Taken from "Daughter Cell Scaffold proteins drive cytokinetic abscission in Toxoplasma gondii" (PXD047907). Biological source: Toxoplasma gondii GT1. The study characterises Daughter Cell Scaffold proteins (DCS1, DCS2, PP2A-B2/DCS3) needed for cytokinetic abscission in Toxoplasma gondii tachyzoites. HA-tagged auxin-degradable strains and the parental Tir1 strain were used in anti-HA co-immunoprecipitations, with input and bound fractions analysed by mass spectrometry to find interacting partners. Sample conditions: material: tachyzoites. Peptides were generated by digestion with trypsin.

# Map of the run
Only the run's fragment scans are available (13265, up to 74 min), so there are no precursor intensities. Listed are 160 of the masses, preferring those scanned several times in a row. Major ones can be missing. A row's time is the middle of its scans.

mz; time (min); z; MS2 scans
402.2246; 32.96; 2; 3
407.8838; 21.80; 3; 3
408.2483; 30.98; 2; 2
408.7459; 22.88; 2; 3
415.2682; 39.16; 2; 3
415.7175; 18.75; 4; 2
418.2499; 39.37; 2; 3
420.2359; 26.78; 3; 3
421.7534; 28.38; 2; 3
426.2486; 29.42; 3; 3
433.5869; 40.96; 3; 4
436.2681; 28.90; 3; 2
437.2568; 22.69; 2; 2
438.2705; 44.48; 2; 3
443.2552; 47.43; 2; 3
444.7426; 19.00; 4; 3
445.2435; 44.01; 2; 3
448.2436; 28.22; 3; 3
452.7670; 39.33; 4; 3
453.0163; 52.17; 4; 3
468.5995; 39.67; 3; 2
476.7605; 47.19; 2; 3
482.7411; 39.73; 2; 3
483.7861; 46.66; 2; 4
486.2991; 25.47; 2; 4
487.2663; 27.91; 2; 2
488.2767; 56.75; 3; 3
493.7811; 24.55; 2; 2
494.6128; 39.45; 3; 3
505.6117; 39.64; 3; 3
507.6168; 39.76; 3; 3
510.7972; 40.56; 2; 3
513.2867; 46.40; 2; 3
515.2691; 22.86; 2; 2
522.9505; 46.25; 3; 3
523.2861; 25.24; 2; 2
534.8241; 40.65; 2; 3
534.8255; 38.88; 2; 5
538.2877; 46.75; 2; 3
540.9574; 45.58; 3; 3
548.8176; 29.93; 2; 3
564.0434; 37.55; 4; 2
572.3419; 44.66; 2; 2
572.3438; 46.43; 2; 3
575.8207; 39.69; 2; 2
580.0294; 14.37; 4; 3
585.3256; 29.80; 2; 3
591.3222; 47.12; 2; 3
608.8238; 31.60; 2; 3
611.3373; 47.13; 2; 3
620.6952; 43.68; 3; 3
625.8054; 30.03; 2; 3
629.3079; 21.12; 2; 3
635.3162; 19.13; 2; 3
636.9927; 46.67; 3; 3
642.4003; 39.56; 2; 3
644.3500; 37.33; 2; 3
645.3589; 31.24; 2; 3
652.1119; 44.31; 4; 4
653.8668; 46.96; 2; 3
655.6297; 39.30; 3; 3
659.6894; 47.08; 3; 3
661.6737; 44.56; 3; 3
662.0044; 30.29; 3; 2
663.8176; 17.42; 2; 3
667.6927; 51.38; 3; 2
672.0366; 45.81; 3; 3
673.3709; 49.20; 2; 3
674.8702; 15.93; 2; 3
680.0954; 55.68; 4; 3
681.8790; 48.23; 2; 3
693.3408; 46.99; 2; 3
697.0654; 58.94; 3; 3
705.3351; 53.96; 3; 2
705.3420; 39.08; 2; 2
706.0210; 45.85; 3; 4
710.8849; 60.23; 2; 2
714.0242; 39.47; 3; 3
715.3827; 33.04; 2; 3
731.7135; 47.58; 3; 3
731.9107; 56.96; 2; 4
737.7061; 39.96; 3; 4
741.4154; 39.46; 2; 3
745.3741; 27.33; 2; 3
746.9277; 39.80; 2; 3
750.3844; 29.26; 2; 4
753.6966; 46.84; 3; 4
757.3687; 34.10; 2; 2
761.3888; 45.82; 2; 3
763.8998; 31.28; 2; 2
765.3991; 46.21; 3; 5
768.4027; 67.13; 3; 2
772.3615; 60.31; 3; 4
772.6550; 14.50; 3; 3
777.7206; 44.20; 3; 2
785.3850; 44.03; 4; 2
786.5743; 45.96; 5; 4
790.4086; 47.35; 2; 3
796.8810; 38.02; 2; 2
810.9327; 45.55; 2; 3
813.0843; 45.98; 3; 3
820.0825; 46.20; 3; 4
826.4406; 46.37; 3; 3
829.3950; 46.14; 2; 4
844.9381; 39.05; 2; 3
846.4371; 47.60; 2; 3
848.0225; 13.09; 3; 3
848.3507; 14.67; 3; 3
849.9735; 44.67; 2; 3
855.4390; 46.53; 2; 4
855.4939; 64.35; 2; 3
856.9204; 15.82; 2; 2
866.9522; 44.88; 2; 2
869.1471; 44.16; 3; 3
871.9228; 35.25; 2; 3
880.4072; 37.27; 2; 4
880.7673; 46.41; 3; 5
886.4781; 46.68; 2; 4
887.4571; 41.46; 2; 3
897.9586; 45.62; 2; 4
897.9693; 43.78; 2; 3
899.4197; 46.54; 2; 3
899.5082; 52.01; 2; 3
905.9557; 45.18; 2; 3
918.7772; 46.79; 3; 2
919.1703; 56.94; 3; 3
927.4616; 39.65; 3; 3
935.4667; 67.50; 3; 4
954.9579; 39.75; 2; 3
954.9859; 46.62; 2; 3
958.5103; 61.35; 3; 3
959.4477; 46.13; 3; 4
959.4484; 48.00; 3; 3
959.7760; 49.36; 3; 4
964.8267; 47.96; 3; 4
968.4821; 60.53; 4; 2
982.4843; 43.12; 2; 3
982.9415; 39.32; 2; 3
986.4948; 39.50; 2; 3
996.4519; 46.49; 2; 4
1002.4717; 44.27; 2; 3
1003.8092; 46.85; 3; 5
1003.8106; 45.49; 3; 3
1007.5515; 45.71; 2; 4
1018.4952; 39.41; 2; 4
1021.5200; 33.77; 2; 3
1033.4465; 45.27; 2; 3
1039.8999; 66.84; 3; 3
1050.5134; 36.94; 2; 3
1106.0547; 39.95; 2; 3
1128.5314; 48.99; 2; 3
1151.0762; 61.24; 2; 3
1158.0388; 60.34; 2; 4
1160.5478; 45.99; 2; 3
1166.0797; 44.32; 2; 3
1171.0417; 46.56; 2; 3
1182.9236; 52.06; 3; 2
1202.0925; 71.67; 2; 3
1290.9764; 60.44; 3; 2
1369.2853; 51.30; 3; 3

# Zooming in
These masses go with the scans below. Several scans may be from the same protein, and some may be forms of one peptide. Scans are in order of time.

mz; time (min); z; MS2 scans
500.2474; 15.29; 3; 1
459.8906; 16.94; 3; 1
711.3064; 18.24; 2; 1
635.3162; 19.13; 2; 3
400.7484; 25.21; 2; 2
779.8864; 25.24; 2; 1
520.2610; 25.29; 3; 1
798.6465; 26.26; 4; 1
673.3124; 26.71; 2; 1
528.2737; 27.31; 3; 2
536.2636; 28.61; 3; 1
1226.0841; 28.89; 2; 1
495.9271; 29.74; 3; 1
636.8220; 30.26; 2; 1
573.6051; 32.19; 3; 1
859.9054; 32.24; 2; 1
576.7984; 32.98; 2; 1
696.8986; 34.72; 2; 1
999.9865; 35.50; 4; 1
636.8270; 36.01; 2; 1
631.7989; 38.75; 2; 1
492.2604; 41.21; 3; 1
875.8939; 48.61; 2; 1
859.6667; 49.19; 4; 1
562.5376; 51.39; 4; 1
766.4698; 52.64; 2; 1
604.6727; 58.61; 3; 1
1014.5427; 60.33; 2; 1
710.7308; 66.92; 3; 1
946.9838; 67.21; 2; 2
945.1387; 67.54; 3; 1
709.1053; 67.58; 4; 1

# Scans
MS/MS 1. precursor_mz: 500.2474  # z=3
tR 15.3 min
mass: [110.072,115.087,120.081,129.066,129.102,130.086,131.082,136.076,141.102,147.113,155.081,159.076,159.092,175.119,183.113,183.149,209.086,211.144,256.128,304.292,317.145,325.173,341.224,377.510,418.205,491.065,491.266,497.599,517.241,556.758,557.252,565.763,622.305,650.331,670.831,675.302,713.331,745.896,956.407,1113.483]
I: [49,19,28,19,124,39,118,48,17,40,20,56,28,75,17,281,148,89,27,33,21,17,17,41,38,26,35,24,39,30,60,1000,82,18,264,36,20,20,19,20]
Ion assignments: {"y_1": 175.119, "y_4": 418.205, "y_6": 675.302, "y_9++": 517.241, "y_10++": 565.763, "y_11++": 622.305, "y_12++": 670.831, "b_2": 159.076, "b_3": 256.128, "y_10-NH3": 1113.483, "y_10-H2O++": 556.758, "y_10-NH3++": 557.252, "a_2": 131.082, "internal PL-CO": 183.149, "internal PL": 211.144}
Sequence: SAPLPSRDQEGGER
Estimated confidence: 99%
Not ruled out: none

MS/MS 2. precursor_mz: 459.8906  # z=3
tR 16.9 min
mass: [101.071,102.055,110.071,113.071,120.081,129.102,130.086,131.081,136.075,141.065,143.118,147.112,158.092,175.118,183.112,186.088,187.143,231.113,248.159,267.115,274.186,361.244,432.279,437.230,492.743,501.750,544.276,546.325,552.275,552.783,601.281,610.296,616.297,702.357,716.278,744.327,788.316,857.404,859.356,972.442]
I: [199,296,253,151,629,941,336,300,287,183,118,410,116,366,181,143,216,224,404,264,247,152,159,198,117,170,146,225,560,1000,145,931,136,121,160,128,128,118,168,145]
Ion assignments: nothing assigned
Sequence: no confident match

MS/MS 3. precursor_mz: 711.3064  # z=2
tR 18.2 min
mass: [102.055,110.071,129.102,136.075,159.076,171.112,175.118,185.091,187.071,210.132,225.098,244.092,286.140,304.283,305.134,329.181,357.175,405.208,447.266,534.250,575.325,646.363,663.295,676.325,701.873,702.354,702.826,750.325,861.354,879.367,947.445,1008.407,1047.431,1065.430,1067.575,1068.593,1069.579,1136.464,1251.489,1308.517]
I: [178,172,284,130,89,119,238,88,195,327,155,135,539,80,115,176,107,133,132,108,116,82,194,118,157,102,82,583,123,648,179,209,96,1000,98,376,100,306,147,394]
Ion assignments: {"y_1": 175.118, "y_3": 405.208, "y_4": 534.250, "y_5": 663.295, "y_6": 750.325, "y_7": 879.367, "y_8": 1008.407, "y_9": 1065.430, "y_10": 1136.464, "y_11": 1251.489, "y_12": 1308.517, "b_2": 171.112, "b_3": 286.140, "b_4": 357.175, "y_7-H2O": 861.354, "a_4": 329.181, "internal DA-CO": 159.076, "internal DA": 187.071, "internal GDA": 244.092, "imm(E)": 102.055}
Sequence: IGDAGEESEETER
Estimated confidence: 99%
Not ruled out: none

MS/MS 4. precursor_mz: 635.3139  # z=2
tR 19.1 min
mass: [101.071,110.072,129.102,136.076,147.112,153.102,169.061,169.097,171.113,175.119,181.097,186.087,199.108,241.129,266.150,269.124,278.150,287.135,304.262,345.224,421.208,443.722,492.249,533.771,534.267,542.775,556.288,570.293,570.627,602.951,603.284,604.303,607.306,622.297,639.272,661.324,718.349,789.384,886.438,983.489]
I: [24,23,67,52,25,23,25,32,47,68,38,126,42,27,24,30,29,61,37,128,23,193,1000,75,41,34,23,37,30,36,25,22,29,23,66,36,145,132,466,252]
Ion assignments: {"y_1": 175.119, "y_3": 345.224, "y_6": 604.303, "y_7": 661.324, "y_8": 718.349, "y_9": 789.384, "y_10": 886.438, "y_10++": 443.722, "y_11": 983.489, "y_11++": 492.249, "y_12++": 542.775, "b_2": 186.087, "b_3": 287.135, "y_12-H2O++": 533.771, "b_2-NH3": 169.061, "b_3-H2O": 269.124, "b_6-H2O": 534.267, "internal PA": 169.097, "internal LG": 171.113, "internal TP-H2O": 181.097, "internal TP": 199.108, "internal PPA": 266.150}
Sequence: ANTPPAGGSGDLGR
Estimated confidence: 99%
Not ruled out: none

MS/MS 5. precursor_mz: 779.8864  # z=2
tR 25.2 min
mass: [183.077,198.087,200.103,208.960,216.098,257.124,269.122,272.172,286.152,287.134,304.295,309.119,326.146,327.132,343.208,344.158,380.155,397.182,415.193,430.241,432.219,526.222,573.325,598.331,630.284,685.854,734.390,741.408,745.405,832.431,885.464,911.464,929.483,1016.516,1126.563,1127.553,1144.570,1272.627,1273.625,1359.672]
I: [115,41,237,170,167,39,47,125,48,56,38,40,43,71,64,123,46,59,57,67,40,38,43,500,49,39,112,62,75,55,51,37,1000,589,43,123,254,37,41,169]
Ion assignments: {"y_2": 272.172, "y_3": 343.208, "y_4": 430.241, "y_6": 598.331, "y_7": 745.405, "y_8": 832.431, "y_9": 929.483, "y_10": 1016.516, "y_11": 1144.570, "y_12": 1272.627, "y_13": 1359.672, "b_2": 200.103, "b_3": 287.134, "b_4": 415.193, "b_6": 630.284, "y_11-H2O": 1126.563, "y_11-NH3": 1127.553, "b_2-NH3": 183.077, "b_3-H2O": 269.122, "b_4-H2O": 397.182, "b_5-NH3": 526.222, "internal QS-H2O": 198.087, "internal QS": 216.098, "internal QQ": 257.124, "internal QSQ-H2O": 326.146, "internal QSQ": 344.158, "y_12 isotope": 1273.625}
Sequence: AQSQQSPSFPASAPR
Estimated confidence: 99%
Not ruled out: none

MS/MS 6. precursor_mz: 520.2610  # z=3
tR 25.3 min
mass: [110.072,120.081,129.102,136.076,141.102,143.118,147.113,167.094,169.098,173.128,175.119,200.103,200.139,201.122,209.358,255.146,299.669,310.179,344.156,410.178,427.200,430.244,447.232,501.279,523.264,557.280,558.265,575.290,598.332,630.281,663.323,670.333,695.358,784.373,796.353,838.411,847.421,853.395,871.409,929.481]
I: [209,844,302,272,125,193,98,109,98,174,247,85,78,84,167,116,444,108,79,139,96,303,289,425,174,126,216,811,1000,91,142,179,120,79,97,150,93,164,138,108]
The same neutral mass as scan 5, in a different charge state and at about the same time. Recurring here: that scan's b_2, b_6, y_4, y_6 and y_9.
Ion assignments: {"y_1": 175.119, "y_4": 430.244, "y_5": 501.279, "y_6": 598.332, "y_6++": 299.669, "y_9": 929.481, "b_2": 200.103, "b_6": 630.281, "y_2-NH3": 255.146, "b_8-H2O": 796.353, "internal PA-CO": 141.102, "internal PA": 169.098, "internal QSQ": 344.156, "imm(F)": 120.081}
Sequence: AQSQQSPSFPASAPR
Estimated confidence: 90%
Not ruled out: none

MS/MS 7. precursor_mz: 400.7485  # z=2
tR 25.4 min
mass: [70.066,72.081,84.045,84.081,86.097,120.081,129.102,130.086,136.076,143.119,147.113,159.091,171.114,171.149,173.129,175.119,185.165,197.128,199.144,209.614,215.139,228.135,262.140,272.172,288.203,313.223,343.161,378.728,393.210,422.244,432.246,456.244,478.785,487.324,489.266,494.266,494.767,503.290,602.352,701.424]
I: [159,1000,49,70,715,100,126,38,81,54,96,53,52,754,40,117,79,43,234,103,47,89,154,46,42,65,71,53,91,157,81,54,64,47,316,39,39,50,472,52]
Ion assignments: {"y_1": 147.113, "y_2": 262.140, "y_4": 432.246, "y_5": 489.266, "y_6": 602.352, "y_7": 701.424, "b_2": 199.144, "y_1-H2O": 129.102, "y_1-NH3": 130.086, "a_2": 171.149, "internal IG-CO": 143.119, "internal IG": 171.114, "internal IGG": 228.135, "internal GGLD": 343.161, "imm(V)": 72.081, "imm(K-NH3)": 84.081, "imm(L/I)": 86.097}
Sequence: VVIGGLDK
Estimated confidence: 99%
Not ruled out: none

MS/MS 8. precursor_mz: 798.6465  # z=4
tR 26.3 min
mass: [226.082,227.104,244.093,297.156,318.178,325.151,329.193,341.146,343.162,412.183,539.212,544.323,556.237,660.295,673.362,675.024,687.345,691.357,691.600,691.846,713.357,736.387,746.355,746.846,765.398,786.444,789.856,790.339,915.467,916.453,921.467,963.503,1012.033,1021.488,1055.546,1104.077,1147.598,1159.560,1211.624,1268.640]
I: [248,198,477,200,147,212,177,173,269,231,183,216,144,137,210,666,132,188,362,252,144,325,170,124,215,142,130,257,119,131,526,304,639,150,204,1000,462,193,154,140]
Ion assignments: {"y_3": 329.193, "y_5": 544.323, "y_6": 673.362, "y_7": 786.444, "y_18++": 963.503, "y_19++": 1012.033, "y_19+++": 675.024, "y_20++": 1055.546, "y_21++": 1104.077, "y_21+++": 736.387, "y_22++": 1147.598, "y_22+++": 765.398, "y_24++": 1211.624, "y_25++": 1268.640, "y_27+++": 921.467, "b_2": 244.093, "b_3": 343.162, "b_2-H2O": 226.082, "b_3-H2O": 325.151, "b_4-H2O": 412.183, "internal PE": 227.104, "internal PEN": 341.146, "internal PENGAS": 556.237}
Sequence: ENVSPENGASPSPPSSRPLESQSALESKPGR
Estimated confidence: 90%
Not ruled out: none

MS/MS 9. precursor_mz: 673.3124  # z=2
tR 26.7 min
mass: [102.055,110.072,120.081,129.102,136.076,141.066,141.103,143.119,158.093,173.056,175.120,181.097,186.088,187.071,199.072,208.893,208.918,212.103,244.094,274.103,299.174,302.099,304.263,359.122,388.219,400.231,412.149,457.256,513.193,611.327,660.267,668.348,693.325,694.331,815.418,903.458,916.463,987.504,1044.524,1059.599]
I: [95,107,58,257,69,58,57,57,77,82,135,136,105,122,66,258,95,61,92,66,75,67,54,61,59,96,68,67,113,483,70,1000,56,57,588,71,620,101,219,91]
Ion assignments: {"y_1": 175.120, "y_4": 400.231, "y_5": 457.256, "y_7": 611.327, "y_8": 668.348, "y_9": 815.418, "y_10": 916.463, "y_11": 987.504, "y_12": 1044.524, "b_2": 173.056, "b_3": 302.099, "b_4": 359.122, "y_1-NH3": 158.093, "b_5-H2O": 412.149, "b_6-H2O": 513.193, "b_7-H2O": 660.267, "a_3": 274.103, "internal GE": 187.071, "internal GPG": 212.103, "internal GEG": 244.094, "imm(E)": 102.055, "imm(F)": 120.081}
Sequence: DGEGATFGPGGPGAR
Estimated confidence: 99%
Not ruled out: none

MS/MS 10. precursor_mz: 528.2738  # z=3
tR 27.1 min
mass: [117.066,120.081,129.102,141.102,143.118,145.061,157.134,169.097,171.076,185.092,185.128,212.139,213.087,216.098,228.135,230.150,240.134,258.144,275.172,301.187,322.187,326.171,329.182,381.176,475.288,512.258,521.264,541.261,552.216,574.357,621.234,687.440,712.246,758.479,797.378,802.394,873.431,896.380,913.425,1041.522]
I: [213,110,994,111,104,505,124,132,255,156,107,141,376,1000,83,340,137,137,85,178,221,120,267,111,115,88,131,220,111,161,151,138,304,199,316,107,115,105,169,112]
Ion assignments: nothing assigned
Sequence: no confident match

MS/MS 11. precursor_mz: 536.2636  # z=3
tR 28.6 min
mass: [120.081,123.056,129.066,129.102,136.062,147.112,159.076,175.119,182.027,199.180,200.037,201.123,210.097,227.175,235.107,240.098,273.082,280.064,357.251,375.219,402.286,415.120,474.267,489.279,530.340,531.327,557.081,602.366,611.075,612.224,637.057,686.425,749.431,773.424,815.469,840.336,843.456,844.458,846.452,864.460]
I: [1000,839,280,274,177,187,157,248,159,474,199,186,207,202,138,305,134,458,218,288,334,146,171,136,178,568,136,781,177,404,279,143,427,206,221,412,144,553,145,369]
Ion assignments: {"y_1": 147.112, "y_3": 402.286, "y_4": 531.327, "y_5": 602.366, "y_6": 749.431, "y_6++": 375.219, "y_7": 864.460, "y_8++": 489.279, "y_1-H2O": 129.102, "y_7-H2O": 846.452, "b_2-NH3": 240.098, "b_5-H2O": 612.224, "b_7-H2O": 840.336, "imm(F)": 120.081}
Sequence: QQEEDLDFAEVRK
Estimated confidence: 99%
Not ruled out: none

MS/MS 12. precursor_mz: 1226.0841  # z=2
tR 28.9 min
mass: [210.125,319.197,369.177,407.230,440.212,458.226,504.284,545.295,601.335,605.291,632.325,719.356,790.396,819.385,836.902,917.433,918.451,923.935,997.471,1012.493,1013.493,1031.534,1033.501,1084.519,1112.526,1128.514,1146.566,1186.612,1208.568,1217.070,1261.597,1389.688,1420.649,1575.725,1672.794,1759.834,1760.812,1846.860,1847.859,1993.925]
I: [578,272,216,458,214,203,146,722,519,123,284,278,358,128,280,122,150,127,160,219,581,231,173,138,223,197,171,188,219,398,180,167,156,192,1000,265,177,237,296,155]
Ion assignments: {"y_3": 319.197, "y_5": 545.295, "y_6": 632.325, "y_7": 719.356, "y_8": 790.396, "y_9": 918.451, "y_10": 1031.534, "y_11": 1146.566, "y_12": 1261.597, "y_13": 1389.688, "y_15": 1575.725, "y_16": 1672.794, "y_16++": 836.902, "y_17": 1759.834, "y_18": 1846.860, "y_18++": 923.935, "y_19": 1993.925, "y_19++": 997.471, "b_5": 458.226, "b_6": 605.291, "b_4-H2O": 369.177, "b_5-H2O": 440.212, "prec-H2O++": 1217.070, "y_18 isotope": 1847.859}
Sequence: EVSAAFSSPGEKDDLQASSPETAK
Estimated confidence: 99%
Not ruled out: none

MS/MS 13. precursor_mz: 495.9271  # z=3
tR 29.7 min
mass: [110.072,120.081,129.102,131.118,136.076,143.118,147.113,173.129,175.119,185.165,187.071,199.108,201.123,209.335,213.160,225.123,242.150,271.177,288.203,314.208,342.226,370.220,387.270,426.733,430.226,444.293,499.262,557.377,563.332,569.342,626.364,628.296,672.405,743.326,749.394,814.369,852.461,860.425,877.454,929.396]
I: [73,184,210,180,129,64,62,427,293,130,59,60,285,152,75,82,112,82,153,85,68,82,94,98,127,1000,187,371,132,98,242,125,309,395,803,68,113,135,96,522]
Ion assignments: {"y_1": 175.119, "y_2": 288.203, "y_3": 387.270, "y_4": 444.293, "y_5": 557.377, "y_6": 672.405, "b_4": 370.220, "b_5": 499.262, "b_7": 743.326, "b_8": 814.369, "b_9": 929.396, "y_2-NH3": 271.177, "a_4": 342.226, "internal VL-CO": 185.165, "internal DA": 187.071, "internal VL": 213.160}
Sequence: GRGVEEDADLGVLR
Estimated confidence: 99%
Not ruled out: none

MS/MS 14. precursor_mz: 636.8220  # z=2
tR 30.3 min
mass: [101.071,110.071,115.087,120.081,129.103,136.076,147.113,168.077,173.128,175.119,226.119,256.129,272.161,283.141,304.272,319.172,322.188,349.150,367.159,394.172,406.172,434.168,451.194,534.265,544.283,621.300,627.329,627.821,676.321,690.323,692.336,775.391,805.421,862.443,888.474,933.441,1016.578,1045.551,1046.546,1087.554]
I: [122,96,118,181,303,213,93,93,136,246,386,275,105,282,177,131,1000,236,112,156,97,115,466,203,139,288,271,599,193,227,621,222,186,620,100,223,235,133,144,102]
Ion assignments: {"y_1": 175.119, "y_2": 322.188, "y_4": 534.265, "y_5": 621.300, "y_6": 692.336, "y_7": 805.421, "y_8": 862.443, "y_10": 1087.554, "y_10++": 544.283, "b_3": 283.141, "b_2-H2O": 168.077, "b_4-NH3": 394.172, "b_5-NH3": 451.194, "b_10-H2O": 933.441, "a_1": 101.071, "prec-H2O++": 627.821, "internal ASP": 256.129, "internal LAS": 272.161, "imm(F)": 120.081}
Sequence: QGPQGLASPDFR
Estimated confidence: 99%
Not ruled out: none
Further peaks fit a co-eluting peptide: QPGTLVEIDSGR, 2+, precursor 636.34. Ions: b_2 226.119, y_3 319.172, y_7 775.391, y_8 888.474, y_10 1046.546

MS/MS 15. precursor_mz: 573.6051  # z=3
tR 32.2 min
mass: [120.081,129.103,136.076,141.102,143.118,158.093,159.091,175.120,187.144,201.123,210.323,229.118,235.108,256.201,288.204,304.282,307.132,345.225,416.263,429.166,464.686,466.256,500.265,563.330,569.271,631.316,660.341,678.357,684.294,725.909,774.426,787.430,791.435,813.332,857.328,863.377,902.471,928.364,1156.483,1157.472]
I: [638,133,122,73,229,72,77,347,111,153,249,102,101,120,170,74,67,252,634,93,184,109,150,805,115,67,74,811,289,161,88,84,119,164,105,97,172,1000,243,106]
Ion assignments: {"y_1": 175.120, "y_3": 345.225, "y_4": 416.263, "y_5": 563.330, "y_6": 678.357, "y_7": 791.435, "b_5": 569.271, "b_6": 684.294, "b_7": 813.332, "b_8": 928.364, "b_8++": 464.686, "b_10": 1156.483, "y_1-NH3": 158.093, "y_6-H2O": 660.341, "y_7-NH3": 774.426, "a_2": 141.102, "internal DL-CO": 201.123, "internal DL": 229.118, "imm(F)": 120.081}
Sequence: APREDDEDLDFAAVR
Estimated confidence: 99%
Not ruled out: none

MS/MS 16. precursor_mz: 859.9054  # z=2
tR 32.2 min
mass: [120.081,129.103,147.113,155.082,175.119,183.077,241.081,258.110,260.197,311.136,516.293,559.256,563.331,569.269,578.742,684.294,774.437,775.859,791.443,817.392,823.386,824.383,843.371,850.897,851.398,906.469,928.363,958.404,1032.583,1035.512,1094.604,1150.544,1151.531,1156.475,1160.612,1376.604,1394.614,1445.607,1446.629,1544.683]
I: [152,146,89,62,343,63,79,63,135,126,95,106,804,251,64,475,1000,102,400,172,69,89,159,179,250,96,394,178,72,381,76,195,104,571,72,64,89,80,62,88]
Same neutral mass as scan 15, in a different charge state and at about the same time. The peaks in common include that scan's b_5, b_6, b_8, b_10, y_1, y_5 and y_7.
Ion assignments: {"y_1": 175.119, "y_5": 563.331, "y_7": 791.443, "y_8": 906.469, "y_9": 1035.512, "y_10": 1150.544, "y_12": 1394.614, "y_13++": 775.859, "y_14++": 824.383, "b_5": 569.269, "b_6": 684.294, "b_8": 928.363, "b_10": 1156.475, "b_10++": 578.742, "b_13": 1445.607, "b_14": 1544.683, "y_12-H2O": 1376.604, "prec-H2O++": 850.897, "prec-NH3++": 851.398, "imm(F)": 120.081}
Sequence: APREDDEDLDFAAVR
Estimated confidence: 99%
Not ruled out: none

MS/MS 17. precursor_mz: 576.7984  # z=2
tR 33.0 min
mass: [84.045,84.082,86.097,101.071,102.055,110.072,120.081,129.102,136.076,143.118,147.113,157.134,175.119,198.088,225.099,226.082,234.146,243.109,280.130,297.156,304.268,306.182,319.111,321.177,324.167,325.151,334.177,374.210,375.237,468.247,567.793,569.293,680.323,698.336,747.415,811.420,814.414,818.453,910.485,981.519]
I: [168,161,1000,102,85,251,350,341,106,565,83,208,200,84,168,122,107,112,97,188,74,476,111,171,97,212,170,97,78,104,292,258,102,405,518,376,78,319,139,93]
Ion assignments: {"y_1": 147.113, "y_2": 234.146, "y_3": 321.177, "y_4": 468.247, "y_5": 569.293, "y_6": 698.336, "y_7": 811.420, "y_8": 910.485, "b_2": 243.109, "y_1-H2O": 129.102, "y_6-H2O": 680.323, "b_2-H2O": 225.099, "b_2-NH3": 226.082, "b_3-H2O": 324.167, "b_3-NH3": 325.151, "b_7-H2O": 814.414, "a_1": 101.071, "prec-H2O++": 567.793, "imm(E-H2O)": 84.045, "imm(K-NH3)": 84.082, "imm(L/I)": 86.097, "imm(E)": 102.055, "imm(F)": 120.081}
Sequence: QNVLETFSSK
Estimated confidence: 99%
Not ruled out: none

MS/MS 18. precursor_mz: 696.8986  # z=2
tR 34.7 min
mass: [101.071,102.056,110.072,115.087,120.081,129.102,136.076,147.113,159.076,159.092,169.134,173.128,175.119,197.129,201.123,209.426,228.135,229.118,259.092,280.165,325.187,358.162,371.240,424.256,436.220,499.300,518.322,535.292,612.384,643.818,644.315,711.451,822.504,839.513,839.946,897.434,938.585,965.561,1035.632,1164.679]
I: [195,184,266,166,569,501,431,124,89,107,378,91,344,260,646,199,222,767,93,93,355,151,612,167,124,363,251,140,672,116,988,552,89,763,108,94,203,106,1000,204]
Ion assignments: {"y_1": 175.119, "y_3": 371.240, "y_4": 499.300, "y_5": 612.384, "y_6": 711.451, "y_7": 839.513, "y_8": 938.585, "y_9": 1035.632, "y_9++": 518.322, "y_10": 1164.679, "b_2": 229.118, "b_3": 358.162, "a_2": 201.123, "internal PV-CO": 169.134, "internal PV": 197.129, "internal VQ": 228.135, "internal EE": 259.092, "internal PVQ": 325.187, "internal PVQV": 424.256, "imm(Q)": 101.071, "imm(E)": 102.056}
Sequence: VEEPVQVLQPVR
Estimated confidence: 99%
Not ruled out: none

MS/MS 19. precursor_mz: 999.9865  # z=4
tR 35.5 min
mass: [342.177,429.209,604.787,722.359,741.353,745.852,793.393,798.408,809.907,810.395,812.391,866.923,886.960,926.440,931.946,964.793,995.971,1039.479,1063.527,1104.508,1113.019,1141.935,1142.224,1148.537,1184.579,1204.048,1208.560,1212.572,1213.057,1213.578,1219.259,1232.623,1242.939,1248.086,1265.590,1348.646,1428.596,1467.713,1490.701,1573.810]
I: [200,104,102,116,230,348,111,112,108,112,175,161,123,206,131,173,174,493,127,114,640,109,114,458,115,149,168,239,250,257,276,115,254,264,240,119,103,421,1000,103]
Ion assignments: {"y_7": 741.353, "y_8": 812.391, "y_9": 926.440, "y_12": 1208.560, "y_12++": 604.787, "y_13": 1265.590, "y_16": 1490.701, "y_16++": 745.852, "y_17++": 809.907, "y_18++": 866.923, "y_20++": 995.971, "y_21++": 1039.479, "y_22++": 1113.019, "y_23++": 1148.537, "y_24++": 1212.572, "y_25++": 1248.086, "y_30++": 1467.713, "y_36+++": 1219.259, "y_37+++": 1242.939, "b_4": 342.177, "b_5": 429.209, "b_8": 798.408, "b_10": 1063.527, "b_16": 1573.810, "b_18++": 886.960, "y_22-NH3++": 1104.508, "y_24-NH3++": 1204.048}
Sequence: AAQASQQIQHPAASLAQAFSEENKPGAGPGQNASSSFSAR
Estimated confidence: 90%
Not ruled out: none

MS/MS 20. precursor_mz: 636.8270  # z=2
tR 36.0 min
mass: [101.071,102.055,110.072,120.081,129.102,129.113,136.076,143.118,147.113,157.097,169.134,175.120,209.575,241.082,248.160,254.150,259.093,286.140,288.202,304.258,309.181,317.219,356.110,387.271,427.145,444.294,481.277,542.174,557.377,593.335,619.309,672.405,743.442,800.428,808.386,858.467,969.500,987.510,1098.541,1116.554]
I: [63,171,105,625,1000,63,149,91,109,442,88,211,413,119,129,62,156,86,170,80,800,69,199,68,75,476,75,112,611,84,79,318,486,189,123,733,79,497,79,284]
Relative to scan 13, the neutral mass is about 213.12 Da lighter. The peaks in common include that scan's y_1, y_2, y_3, y_4, y_5 and y_6. Shifted by that mass: scan 13's b_4 to 157.097 (b_2 here), b_5 to 286.140 (b_3 here).
Ion assignments: {"y_1": 175.120, "y_2": 288.202, "y_3": 387.271, "y_4": 444.294, "y_5": 557.377, "y_6": 672.405, "y_7": 743.442, "y_8": 858.467, "y_9": 987.510, "y_10": 1116.554, "b_2": 157.097, "b_3": 286.140, "b_11": 1098.541, "y_9-H2O": 969.500, "a_2": 129.102, "internal EE-H2O": 241.082, "internal EE": 259.093, "imm(E)": 102.055, "imm(R)": 129.113}
Sequence: GVEEDADLGVLR
Estimated confidence: 99%
Not ruled out: none

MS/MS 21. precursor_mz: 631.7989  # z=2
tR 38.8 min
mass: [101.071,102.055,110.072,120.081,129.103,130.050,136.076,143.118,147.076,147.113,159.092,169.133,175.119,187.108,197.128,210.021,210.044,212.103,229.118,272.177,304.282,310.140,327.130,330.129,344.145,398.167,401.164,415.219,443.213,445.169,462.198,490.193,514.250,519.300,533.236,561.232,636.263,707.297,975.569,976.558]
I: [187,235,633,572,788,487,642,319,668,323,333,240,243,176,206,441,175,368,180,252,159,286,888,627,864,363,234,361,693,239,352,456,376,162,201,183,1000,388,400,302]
Ion assignments: {"y_1": 147.076, "y_2": 310.140, "y_5": 636.263, "y_6": 707.297, "b_2": 229.118, "b_3": 344.145, "b_4": 443.213, "y_1-NH3": 130.050, "a_4": 415.219, "internal PND": 327.130, "internal DDV": 330.129, "internal APND": 398.167, "internal PNDY": 490.193, "imm(Q)": 101.071, "imm(Y)": 136.076}
Sequence: IDDVIAPNDYQ
Estimated confidence: 99%
Not ruled out: none

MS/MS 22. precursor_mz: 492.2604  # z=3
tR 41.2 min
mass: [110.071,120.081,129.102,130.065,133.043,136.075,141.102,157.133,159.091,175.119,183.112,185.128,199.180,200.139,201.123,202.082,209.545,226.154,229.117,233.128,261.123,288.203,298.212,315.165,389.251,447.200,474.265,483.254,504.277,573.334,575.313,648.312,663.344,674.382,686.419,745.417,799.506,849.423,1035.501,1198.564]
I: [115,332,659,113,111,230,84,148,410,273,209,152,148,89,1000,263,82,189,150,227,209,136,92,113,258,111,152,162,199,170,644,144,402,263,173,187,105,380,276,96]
Ion assignments: {"y_1": 175.119, "y_2": 288.203, "y_3": 389.251, "y_4": 504.277, "y_5": 575.313, "y_6": 674.382, "y_7": 745.417, "b_2": 202.082, "b_3": 315.165, "internal ILA": 298.212, "imm(C(cam))": 133.043}
Sequence: SNILAAC(+57.02)AVADTLR
Estimated confidence: 99%
Not ruled out: none

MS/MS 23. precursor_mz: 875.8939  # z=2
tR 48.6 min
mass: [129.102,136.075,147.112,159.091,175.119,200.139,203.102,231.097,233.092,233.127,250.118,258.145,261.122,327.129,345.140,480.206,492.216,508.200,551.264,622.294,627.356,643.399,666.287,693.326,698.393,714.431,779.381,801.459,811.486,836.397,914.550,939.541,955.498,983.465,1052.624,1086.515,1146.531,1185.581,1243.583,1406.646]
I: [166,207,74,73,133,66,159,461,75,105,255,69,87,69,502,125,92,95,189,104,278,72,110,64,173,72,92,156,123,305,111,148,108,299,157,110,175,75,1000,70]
Ion assignments: {"y_1": 147.112, "y_4": 551.264, "y_5": 666.287, "y_6": 779.381, "y_7": 836.397, "y_8": 983.465, "y_9": 1146.531, "y_10": 1243.583, "y_10++": 622.294, "y_11": 1406.646, "b_2": 231.097, "b_3": 345.140, "b_4": 508.200, "y_1-H2O": 129.102, "b_3-H2O": 327.129, "a_2": 203.102, "a_4": 480.206, "internal YP-CO": 233.127, "internal YP": 261.122, "internal PYFGLD": 693.326, "imm(Y)": 136.075}
Sequence: TENYPYFGLDC(+57.02)MLK
Estimated confidence: 99%
Not ruled out: none

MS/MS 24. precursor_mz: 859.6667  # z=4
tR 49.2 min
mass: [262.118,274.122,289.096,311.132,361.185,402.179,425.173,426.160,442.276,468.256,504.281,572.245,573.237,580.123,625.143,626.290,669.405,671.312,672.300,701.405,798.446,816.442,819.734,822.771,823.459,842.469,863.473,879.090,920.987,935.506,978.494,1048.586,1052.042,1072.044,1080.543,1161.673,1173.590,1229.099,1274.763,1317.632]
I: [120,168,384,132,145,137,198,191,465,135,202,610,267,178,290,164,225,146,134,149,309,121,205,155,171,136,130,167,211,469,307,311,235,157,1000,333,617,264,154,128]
Ion assignments: {"y_4": 442.276, "y_6": 669.405, "y_7": 798.446, "y_8": 935.506, "y_8++": 468.256, "y_9": 1048.586, "y_10": 1161.673, "y_11": 1274.763, "y_15++": 863.473, "y_16++": 920.987, "y_17++": 978.494, "y_18++": 1052.042, "y_19++": 1080.543, "y_20++": 1173.590, "y_22++": 1317.632, "y_21-NH3++": 1229.099, "b_4-H2O": 311.132, "b_5-H2O": 425.173, "b_5-NH3": 426.160, "b_6-H2O": 572.245, "b_6-NH3": 573.237, "b_7-H2O": 671.312, "b_7-NH3": 672.300, "internal NF": 262.118, "internal IC(+57.02)": 274.122, "internal C(+57.02)Q": 289.096, "internal NFV": 361.185, "internal IC(+57.02)Q": 402.179}
Sequence: EAGANFVIC(+57.02)QWGFDDEANHLLLHENIPAVR
Estimated confidence: 90%
Not ruled out: none

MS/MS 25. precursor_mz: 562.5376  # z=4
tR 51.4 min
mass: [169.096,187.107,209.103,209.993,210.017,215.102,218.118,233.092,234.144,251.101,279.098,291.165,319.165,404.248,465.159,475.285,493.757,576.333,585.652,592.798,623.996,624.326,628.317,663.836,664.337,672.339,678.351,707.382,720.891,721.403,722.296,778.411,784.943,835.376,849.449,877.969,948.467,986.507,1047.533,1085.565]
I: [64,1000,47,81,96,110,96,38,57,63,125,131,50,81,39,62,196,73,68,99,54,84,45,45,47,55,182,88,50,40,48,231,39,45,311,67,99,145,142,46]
Ion assignments: {"y_2": 234.144, "y_3": 291.165, "y_4": 404.248, "y_5": 475.285, "y_6": 576.333, "y_7": 707.382, "y_8": 778.411, "y_9": 849.449, "y_10": 986.507, "y_10++": 493.757, "y_11": 1085.565, "y_14++": 720.891, "y_15++": 784.943, "y_17++": 877.969, "y_17+++": 585.652, "y_18+++": 623.996, "y_19+++": 678.351, "b_2": 215.102, "a_2": 187.107, "internal HA": 209.103, "internal YD-CO": 251.101, "internal YD": 279.098, "internal YDAD": 465.159, "y_18+++ isotope": 624.326}
Sequence: DVYDADKELLVHAAMTALGSK
Estimated confidence: 99%
Not ruled out: none

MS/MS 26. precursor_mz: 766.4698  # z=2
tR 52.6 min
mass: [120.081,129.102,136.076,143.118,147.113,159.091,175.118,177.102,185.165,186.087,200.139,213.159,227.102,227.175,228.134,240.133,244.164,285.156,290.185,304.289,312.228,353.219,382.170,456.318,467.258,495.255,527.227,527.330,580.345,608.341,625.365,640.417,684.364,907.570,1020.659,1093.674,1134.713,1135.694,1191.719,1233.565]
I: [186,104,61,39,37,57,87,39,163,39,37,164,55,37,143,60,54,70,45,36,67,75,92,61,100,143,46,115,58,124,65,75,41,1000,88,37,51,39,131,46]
Ion assignments: {"y_1": 175.118, "y_5": 527.330, "y_6": 640.417, "y_9": 907.570, "y_10": 1020.659, "y_12": 1191.719, "b_3": 228.134, "b_7": 625.365, "b_6-NH3": 495.255, "b_7-NH3": 608.341, "a_3": 200.139, "internal VL-CO": 185.165, "internal VL": 213.159, "internal LL": 227.175, "internal PAA": 240.133, "internal LGN": 285.156, "internal LPAA": 353.219}
Sequence: GGLLGNLPAVLPAALR
Estimated confidence: 99%
Not ruled out: none

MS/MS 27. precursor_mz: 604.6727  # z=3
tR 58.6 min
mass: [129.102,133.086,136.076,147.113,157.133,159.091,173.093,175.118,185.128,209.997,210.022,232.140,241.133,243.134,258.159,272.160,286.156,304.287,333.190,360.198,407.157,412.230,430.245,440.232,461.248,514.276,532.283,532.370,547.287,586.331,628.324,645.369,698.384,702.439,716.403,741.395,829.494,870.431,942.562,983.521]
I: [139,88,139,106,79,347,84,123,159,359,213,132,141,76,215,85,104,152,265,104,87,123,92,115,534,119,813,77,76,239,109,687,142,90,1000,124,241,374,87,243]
Ion assignments: {"y_1": 175.118, "y_2": 232.140, "y_3": 360.198, "y_4": 461.248, "y_5": 532.283, "y_6": 645.369, "y_7": 716.403, "y_8": 829.494, "y_9": 942.562, "b_2": 286.156, "b_7": 741.395, "b_8": 870.431, "b_9": 983.521, "y_5-H2O": 514.276, "y_7-H2O": 698.384, "a_2": 258.159, "internal IA-CO": 157.133, "internal AT": 173.093, "internal IA": 185.128, "internal EL": 243.134, "imm(W)": 159.091}
Sequence: WVGGVELELIALATQGR
Estimated confidence: 99%
Not ruled out: none

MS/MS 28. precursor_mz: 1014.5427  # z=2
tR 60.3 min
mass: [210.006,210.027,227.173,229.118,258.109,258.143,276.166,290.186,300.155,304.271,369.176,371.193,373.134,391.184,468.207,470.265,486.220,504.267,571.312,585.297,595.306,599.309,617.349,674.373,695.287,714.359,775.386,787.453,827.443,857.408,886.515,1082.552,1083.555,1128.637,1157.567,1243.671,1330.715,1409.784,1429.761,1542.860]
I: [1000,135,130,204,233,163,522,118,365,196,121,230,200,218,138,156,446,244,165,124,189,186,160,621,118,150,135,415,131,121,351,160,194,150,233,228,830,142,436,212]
Ion assignments: {"y_3": 391.184, "y_4": 504.267, "y_5": 617.349, "y_6": 674.373, "y_7": 787.453, "y_8": 886.515, "y_10": 1128.637, "y_11": 1243.671, "y_12": 1330.715, "y_13": 1429.761, "y_14": 1542.860, "b_2": 229.118, "b_3": 300.155, "b_5": 486.220, "b_6": 599.309, "y_2-H2O": 258.143, "y_15-H2O++": 827.443, "b_5-H2O": 468.207, "a_6": 571.312, "internal LI": 227.173, "internal AGE": 258.109, "internal AGEL": 371.193, "internal DAGE": 373.134}
Sequence: LDAGELVSDEIVLGLIDEK
Estimated confidence: 99%
Not ruled out: none

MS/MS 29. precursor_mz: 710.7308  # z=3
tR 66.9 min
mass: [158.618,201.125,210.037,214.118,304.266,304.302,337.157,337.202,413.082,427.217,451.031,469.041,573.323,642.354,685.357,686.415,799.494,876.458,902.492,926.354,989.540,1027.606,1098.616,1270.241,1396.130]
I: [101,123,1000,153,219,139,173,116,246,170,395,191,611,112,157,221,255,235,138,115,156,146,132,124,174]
Ion assignments: {"y_5": 573.323, "y_6": 686.415, "y_7": 799.494, "y_9": 1027.606, "y_17++": 902.492, "b_2": 214.118, "b_7": 685.357, "internal PSLE": 427.217}
Sequence: VNLSEAAFSLADILLPSLEK
Estimated confidence: 90%
Not ruled out: none

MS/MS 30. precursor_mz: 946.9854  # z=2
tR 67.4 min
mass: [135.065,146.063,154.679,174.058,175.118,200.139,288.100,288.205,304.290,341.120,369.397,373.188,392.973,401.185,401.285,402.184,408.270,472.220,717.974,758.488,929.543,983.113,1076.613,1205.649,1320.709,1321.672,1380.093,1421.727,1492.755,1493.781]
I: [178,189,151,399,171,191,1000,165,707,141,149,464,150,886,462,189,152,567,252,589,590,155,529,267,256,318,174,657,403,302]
Ion assignments: {"y_1": 175.118, "y_2": 288.205, "y_3": 401.285, "y_6": 758.488, "y_8": 929.543, "y_9": 1076.613, "y_10": 1205.649, "y_11": 1320.709, "y_12": 1421.727, "y_13": 1492.755, "b_1": 174.058, "b_2": 288.100, "b_3": 401.185, "b_4": 472.220, "a_1": 146.063, "a_3": 373.188}
Sequence: (+42.01)-MNIATDEFGNPFIILR
Estimated confidence: 99%
Not ruled out: none

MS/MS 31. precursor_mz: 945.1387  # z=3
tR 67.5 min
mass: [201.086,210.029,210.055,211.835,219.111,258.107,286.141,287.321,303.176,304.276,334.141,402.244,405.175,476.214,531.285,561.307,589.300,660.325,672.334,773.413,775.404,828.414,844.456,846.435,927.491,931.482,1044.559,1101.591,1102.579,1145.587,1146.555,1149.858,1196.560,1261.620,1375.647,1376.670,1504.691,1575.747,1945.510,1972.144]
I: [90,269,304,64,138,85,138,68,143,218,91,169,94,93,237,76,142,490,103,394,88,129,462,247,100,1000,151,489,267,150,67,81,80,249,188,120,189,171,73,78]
Ion assignments: {"y_2": 303.176, "y_3": 402.244, "y_4": 531.285, "y_5": 660.325, "y_6": 773.413, "y_7": 844.456, "y_8": 931.482, "y_9": 1044.559, "y_10": 1101.591, "y_11": 1261.620, "y_12": 1375.647, "y_13": 1504.691, "y_14": 1575.747, "b_2": 219.111, "b_4": 405.175, "b_5": 476.214, "b_6": 589.300, "b_9": 846.435, "b_12": 1145.587, "b_7-H2O": 672.334, "b_9-H2O": 828.414, "b_10-H2O": 927.491, "internal EA": 201.086, "internal ADA": 258.107, "internal FAD": 334.141}
Sequence: AFADALTGVVEALAENC(+57.02)GLSAIEEVQR
Estimated confidence: 99%
Not ruled out: none

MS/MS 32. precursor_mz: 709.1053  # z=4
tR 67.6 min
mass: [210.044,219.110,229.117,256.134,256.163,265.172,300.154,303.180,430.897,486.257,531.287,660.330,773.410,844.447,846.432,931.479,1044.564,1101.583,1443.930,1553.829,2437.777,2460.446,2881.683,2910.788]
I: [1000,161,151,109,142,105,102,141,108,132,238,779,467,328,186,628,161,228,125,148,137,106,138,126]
The same neutral mass as scan 31, in a different charge state and at about the same time. Recurring here: scan 31's b_9, y_4, y_5, y_6, y_7, y_8, y_9 and y_10.
Ion assignments: {"y_4": 531.287, "y_5": 660.330, "y_6": 773.410, "y_7": 844.447, "y_8": 931.479, "y_9": 1044.564, "y_10": 1101.583, "b_2": 219.110, "b_9": 846.432, "internal VE": 229.117, "internal GVV": 256.163, "internal DAL": 300.154}
Sequence: AFADALTGVVEALAENC(+57.02)GLSAIEEVQR
Estimated confidence: 90%
Not ruled out: none

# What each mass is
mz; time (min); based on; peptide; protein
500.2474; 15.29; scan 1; SAPLPSRDQEGGER; Uncharacterized protein (A0A125YNA2)
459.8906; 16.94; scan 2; no label; -
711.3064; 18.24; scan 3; IGDAGEESEETER; AARP2CN (NUC121) domain-containing protein (S7W2H0)
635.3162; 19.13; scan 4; ANTPPAGGSGDLGR; Uncharacterized protein (A0A125YNA2)
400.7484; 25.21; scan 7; VVIGGLDK; Mitotic checkpoint protein, BUB3 family protein (A0A125YYJ7)
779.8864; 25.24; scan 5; AQSQQSPSFPASAPR; Uncharacterized protein (A0A125YNA2)
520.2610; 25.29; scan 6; AQSQQSPSFPASAPR; Uncharacterized protein (A0A125YNA2)
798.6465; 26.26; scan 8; ENVSPENGASPSPPSSRPLESQSALESKPGR; Uncharacterized protein (A0A125YNA2)
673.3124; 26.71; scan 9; DGEGATFGPGGPGAR; Uncharacterized protein (A0A125YNA2)
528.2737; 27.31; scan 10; no label; -
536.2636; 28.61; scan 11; QQEEDLDFAEVRK; Uncharacterized protein (A0A125YNA2)
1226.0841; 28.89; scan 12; EVSAAFSSPGEKDDLQASSPETAK; Uncharacterized protein (A0A125YNA2)
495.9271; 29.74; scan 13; GRGVEEDADLGVLR; Uncharacterized protein (A0A125YNA2)
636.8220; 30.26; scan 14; QGPQGLASPDFR; Mitotic checkpoint protein, BUB3 family protein (A0A125YYJ7)
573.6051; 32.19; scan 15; APREDDEDLDFAAVR; Uncharacterized protein (A0A125YNA2)
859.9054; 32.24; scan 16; APREDDEDLDFAAVR; Uncharacterized protein (A0A125YNA2)
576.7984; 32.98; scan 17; QNVLETFSSK; T-complex protein 1 subunit epsilon (A0A125YJE9)
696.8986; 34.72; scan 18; VEEPVQVLQPVR; Uncharacterized protein (A0A125YNA2)
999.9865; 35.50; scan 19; AAQASQQIQHPAASLAQAFSEENKPGAGPGQNASSSFSAR; Uncharacterized protein (A0A125YNA2)
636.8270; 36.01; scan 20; GVEEDADLGVLR; Uncharacterized protein (A0A125YNA2)
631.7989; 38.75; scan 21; IDDVIAPNDYQ; T-complex protein 1 subunit epsilon (A0A125YJE9)
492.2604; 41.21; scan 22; SNILAAC(+57.02)AVADTLR; T-complex protein 1 subunit epsilon (A0A125YJE9)
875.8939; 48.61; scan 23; TENYPYFGLDC(+57.02)MLK; T-complex protein 1 subunit epsilon (A0A125YJE9)
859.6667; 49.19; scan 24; EAGANFVIC(+57.02)QWGFDDEANHLLLHENIPAVR; T-complex protein 1 subunit epsilon (A0A125YJE9)
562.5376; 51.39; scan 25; DVYDADKELLVHAAMTALGSK; T-complex protein 1 subunit epsilon (A0A125YJE9)
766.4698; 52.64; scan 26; GGLLGNLPAVLPAALR; AARP2CN (NUC121) domain-containing protein (S7W2H0)
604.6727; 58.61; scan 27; WVGGVELELIALATQGR; T-complex protein 1 subunit epsilon (A0A125YJE9)
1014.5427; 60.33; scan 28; LDAGELVSDEIVLGLIDEK; Putative adenylate kinase (A0A125YJX8)
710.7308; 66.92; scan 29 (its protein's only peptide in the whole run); VNLSEAAFSLADILLPSLEK; Uncharacterized protein (S7V264) (rests on one peptide)
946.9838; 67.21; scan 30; (+42.01)-MNIATDEFGNPFIILR; T-complex protein 1 subunit epsilon (A0A125YJE9)
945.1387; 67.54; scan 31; AFADALTGVVEALAENC(+57.02)GLSAIEEVQR; T-complex protein 1 subunit epsilon (A0A125YJE9)
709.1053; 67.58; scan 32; AFADALTGVVEALAENC(+57.02)GLSAIEEVQR; T-complex protein 1 subunit epsilon (A0A125YJE9)

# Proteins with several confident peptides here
- Scans 1, 4, 5, 6, 8, 9, 11, 12, 13, 15, 16, 18, 19 and 20: 12 peptides of Uncharacterized protein (TGGT1_315270, A0A125YNA2). These scans cover residues 73-87, 113-126, 130-143, 148-161, 172-184, 198-212, 250-280, 360-383, 413-464 and 489-503 of its 780 residues.
- Scans 3 and 26: 2 peptides of AARP2CN (NUC121) domain-containing protein (TGGT1_313830, S7W2H0). These scans cover residues 648-660 and 717-732 of its 1273 residues.
- Scans 7 and 14: 2 peptides of Mitotic checkpoint protein, BUB3 family protein (TGGT1_245470, A0A125YYJ7). These scans cover residues 68-75 and 166-177 of its 332 residues.
- Scans 17, 21, 22, 23, 24, 25, 27, 30, 31 and 32: 9 peptides of T-complex protein 1 subunit epsilon (TGGT1_202370, A0A125YJE9). These scans cover residues 1-16, 32-45, 152-172, 290-336, 446-472, 479-492, 500-509 and 526-536 of its 536 residues.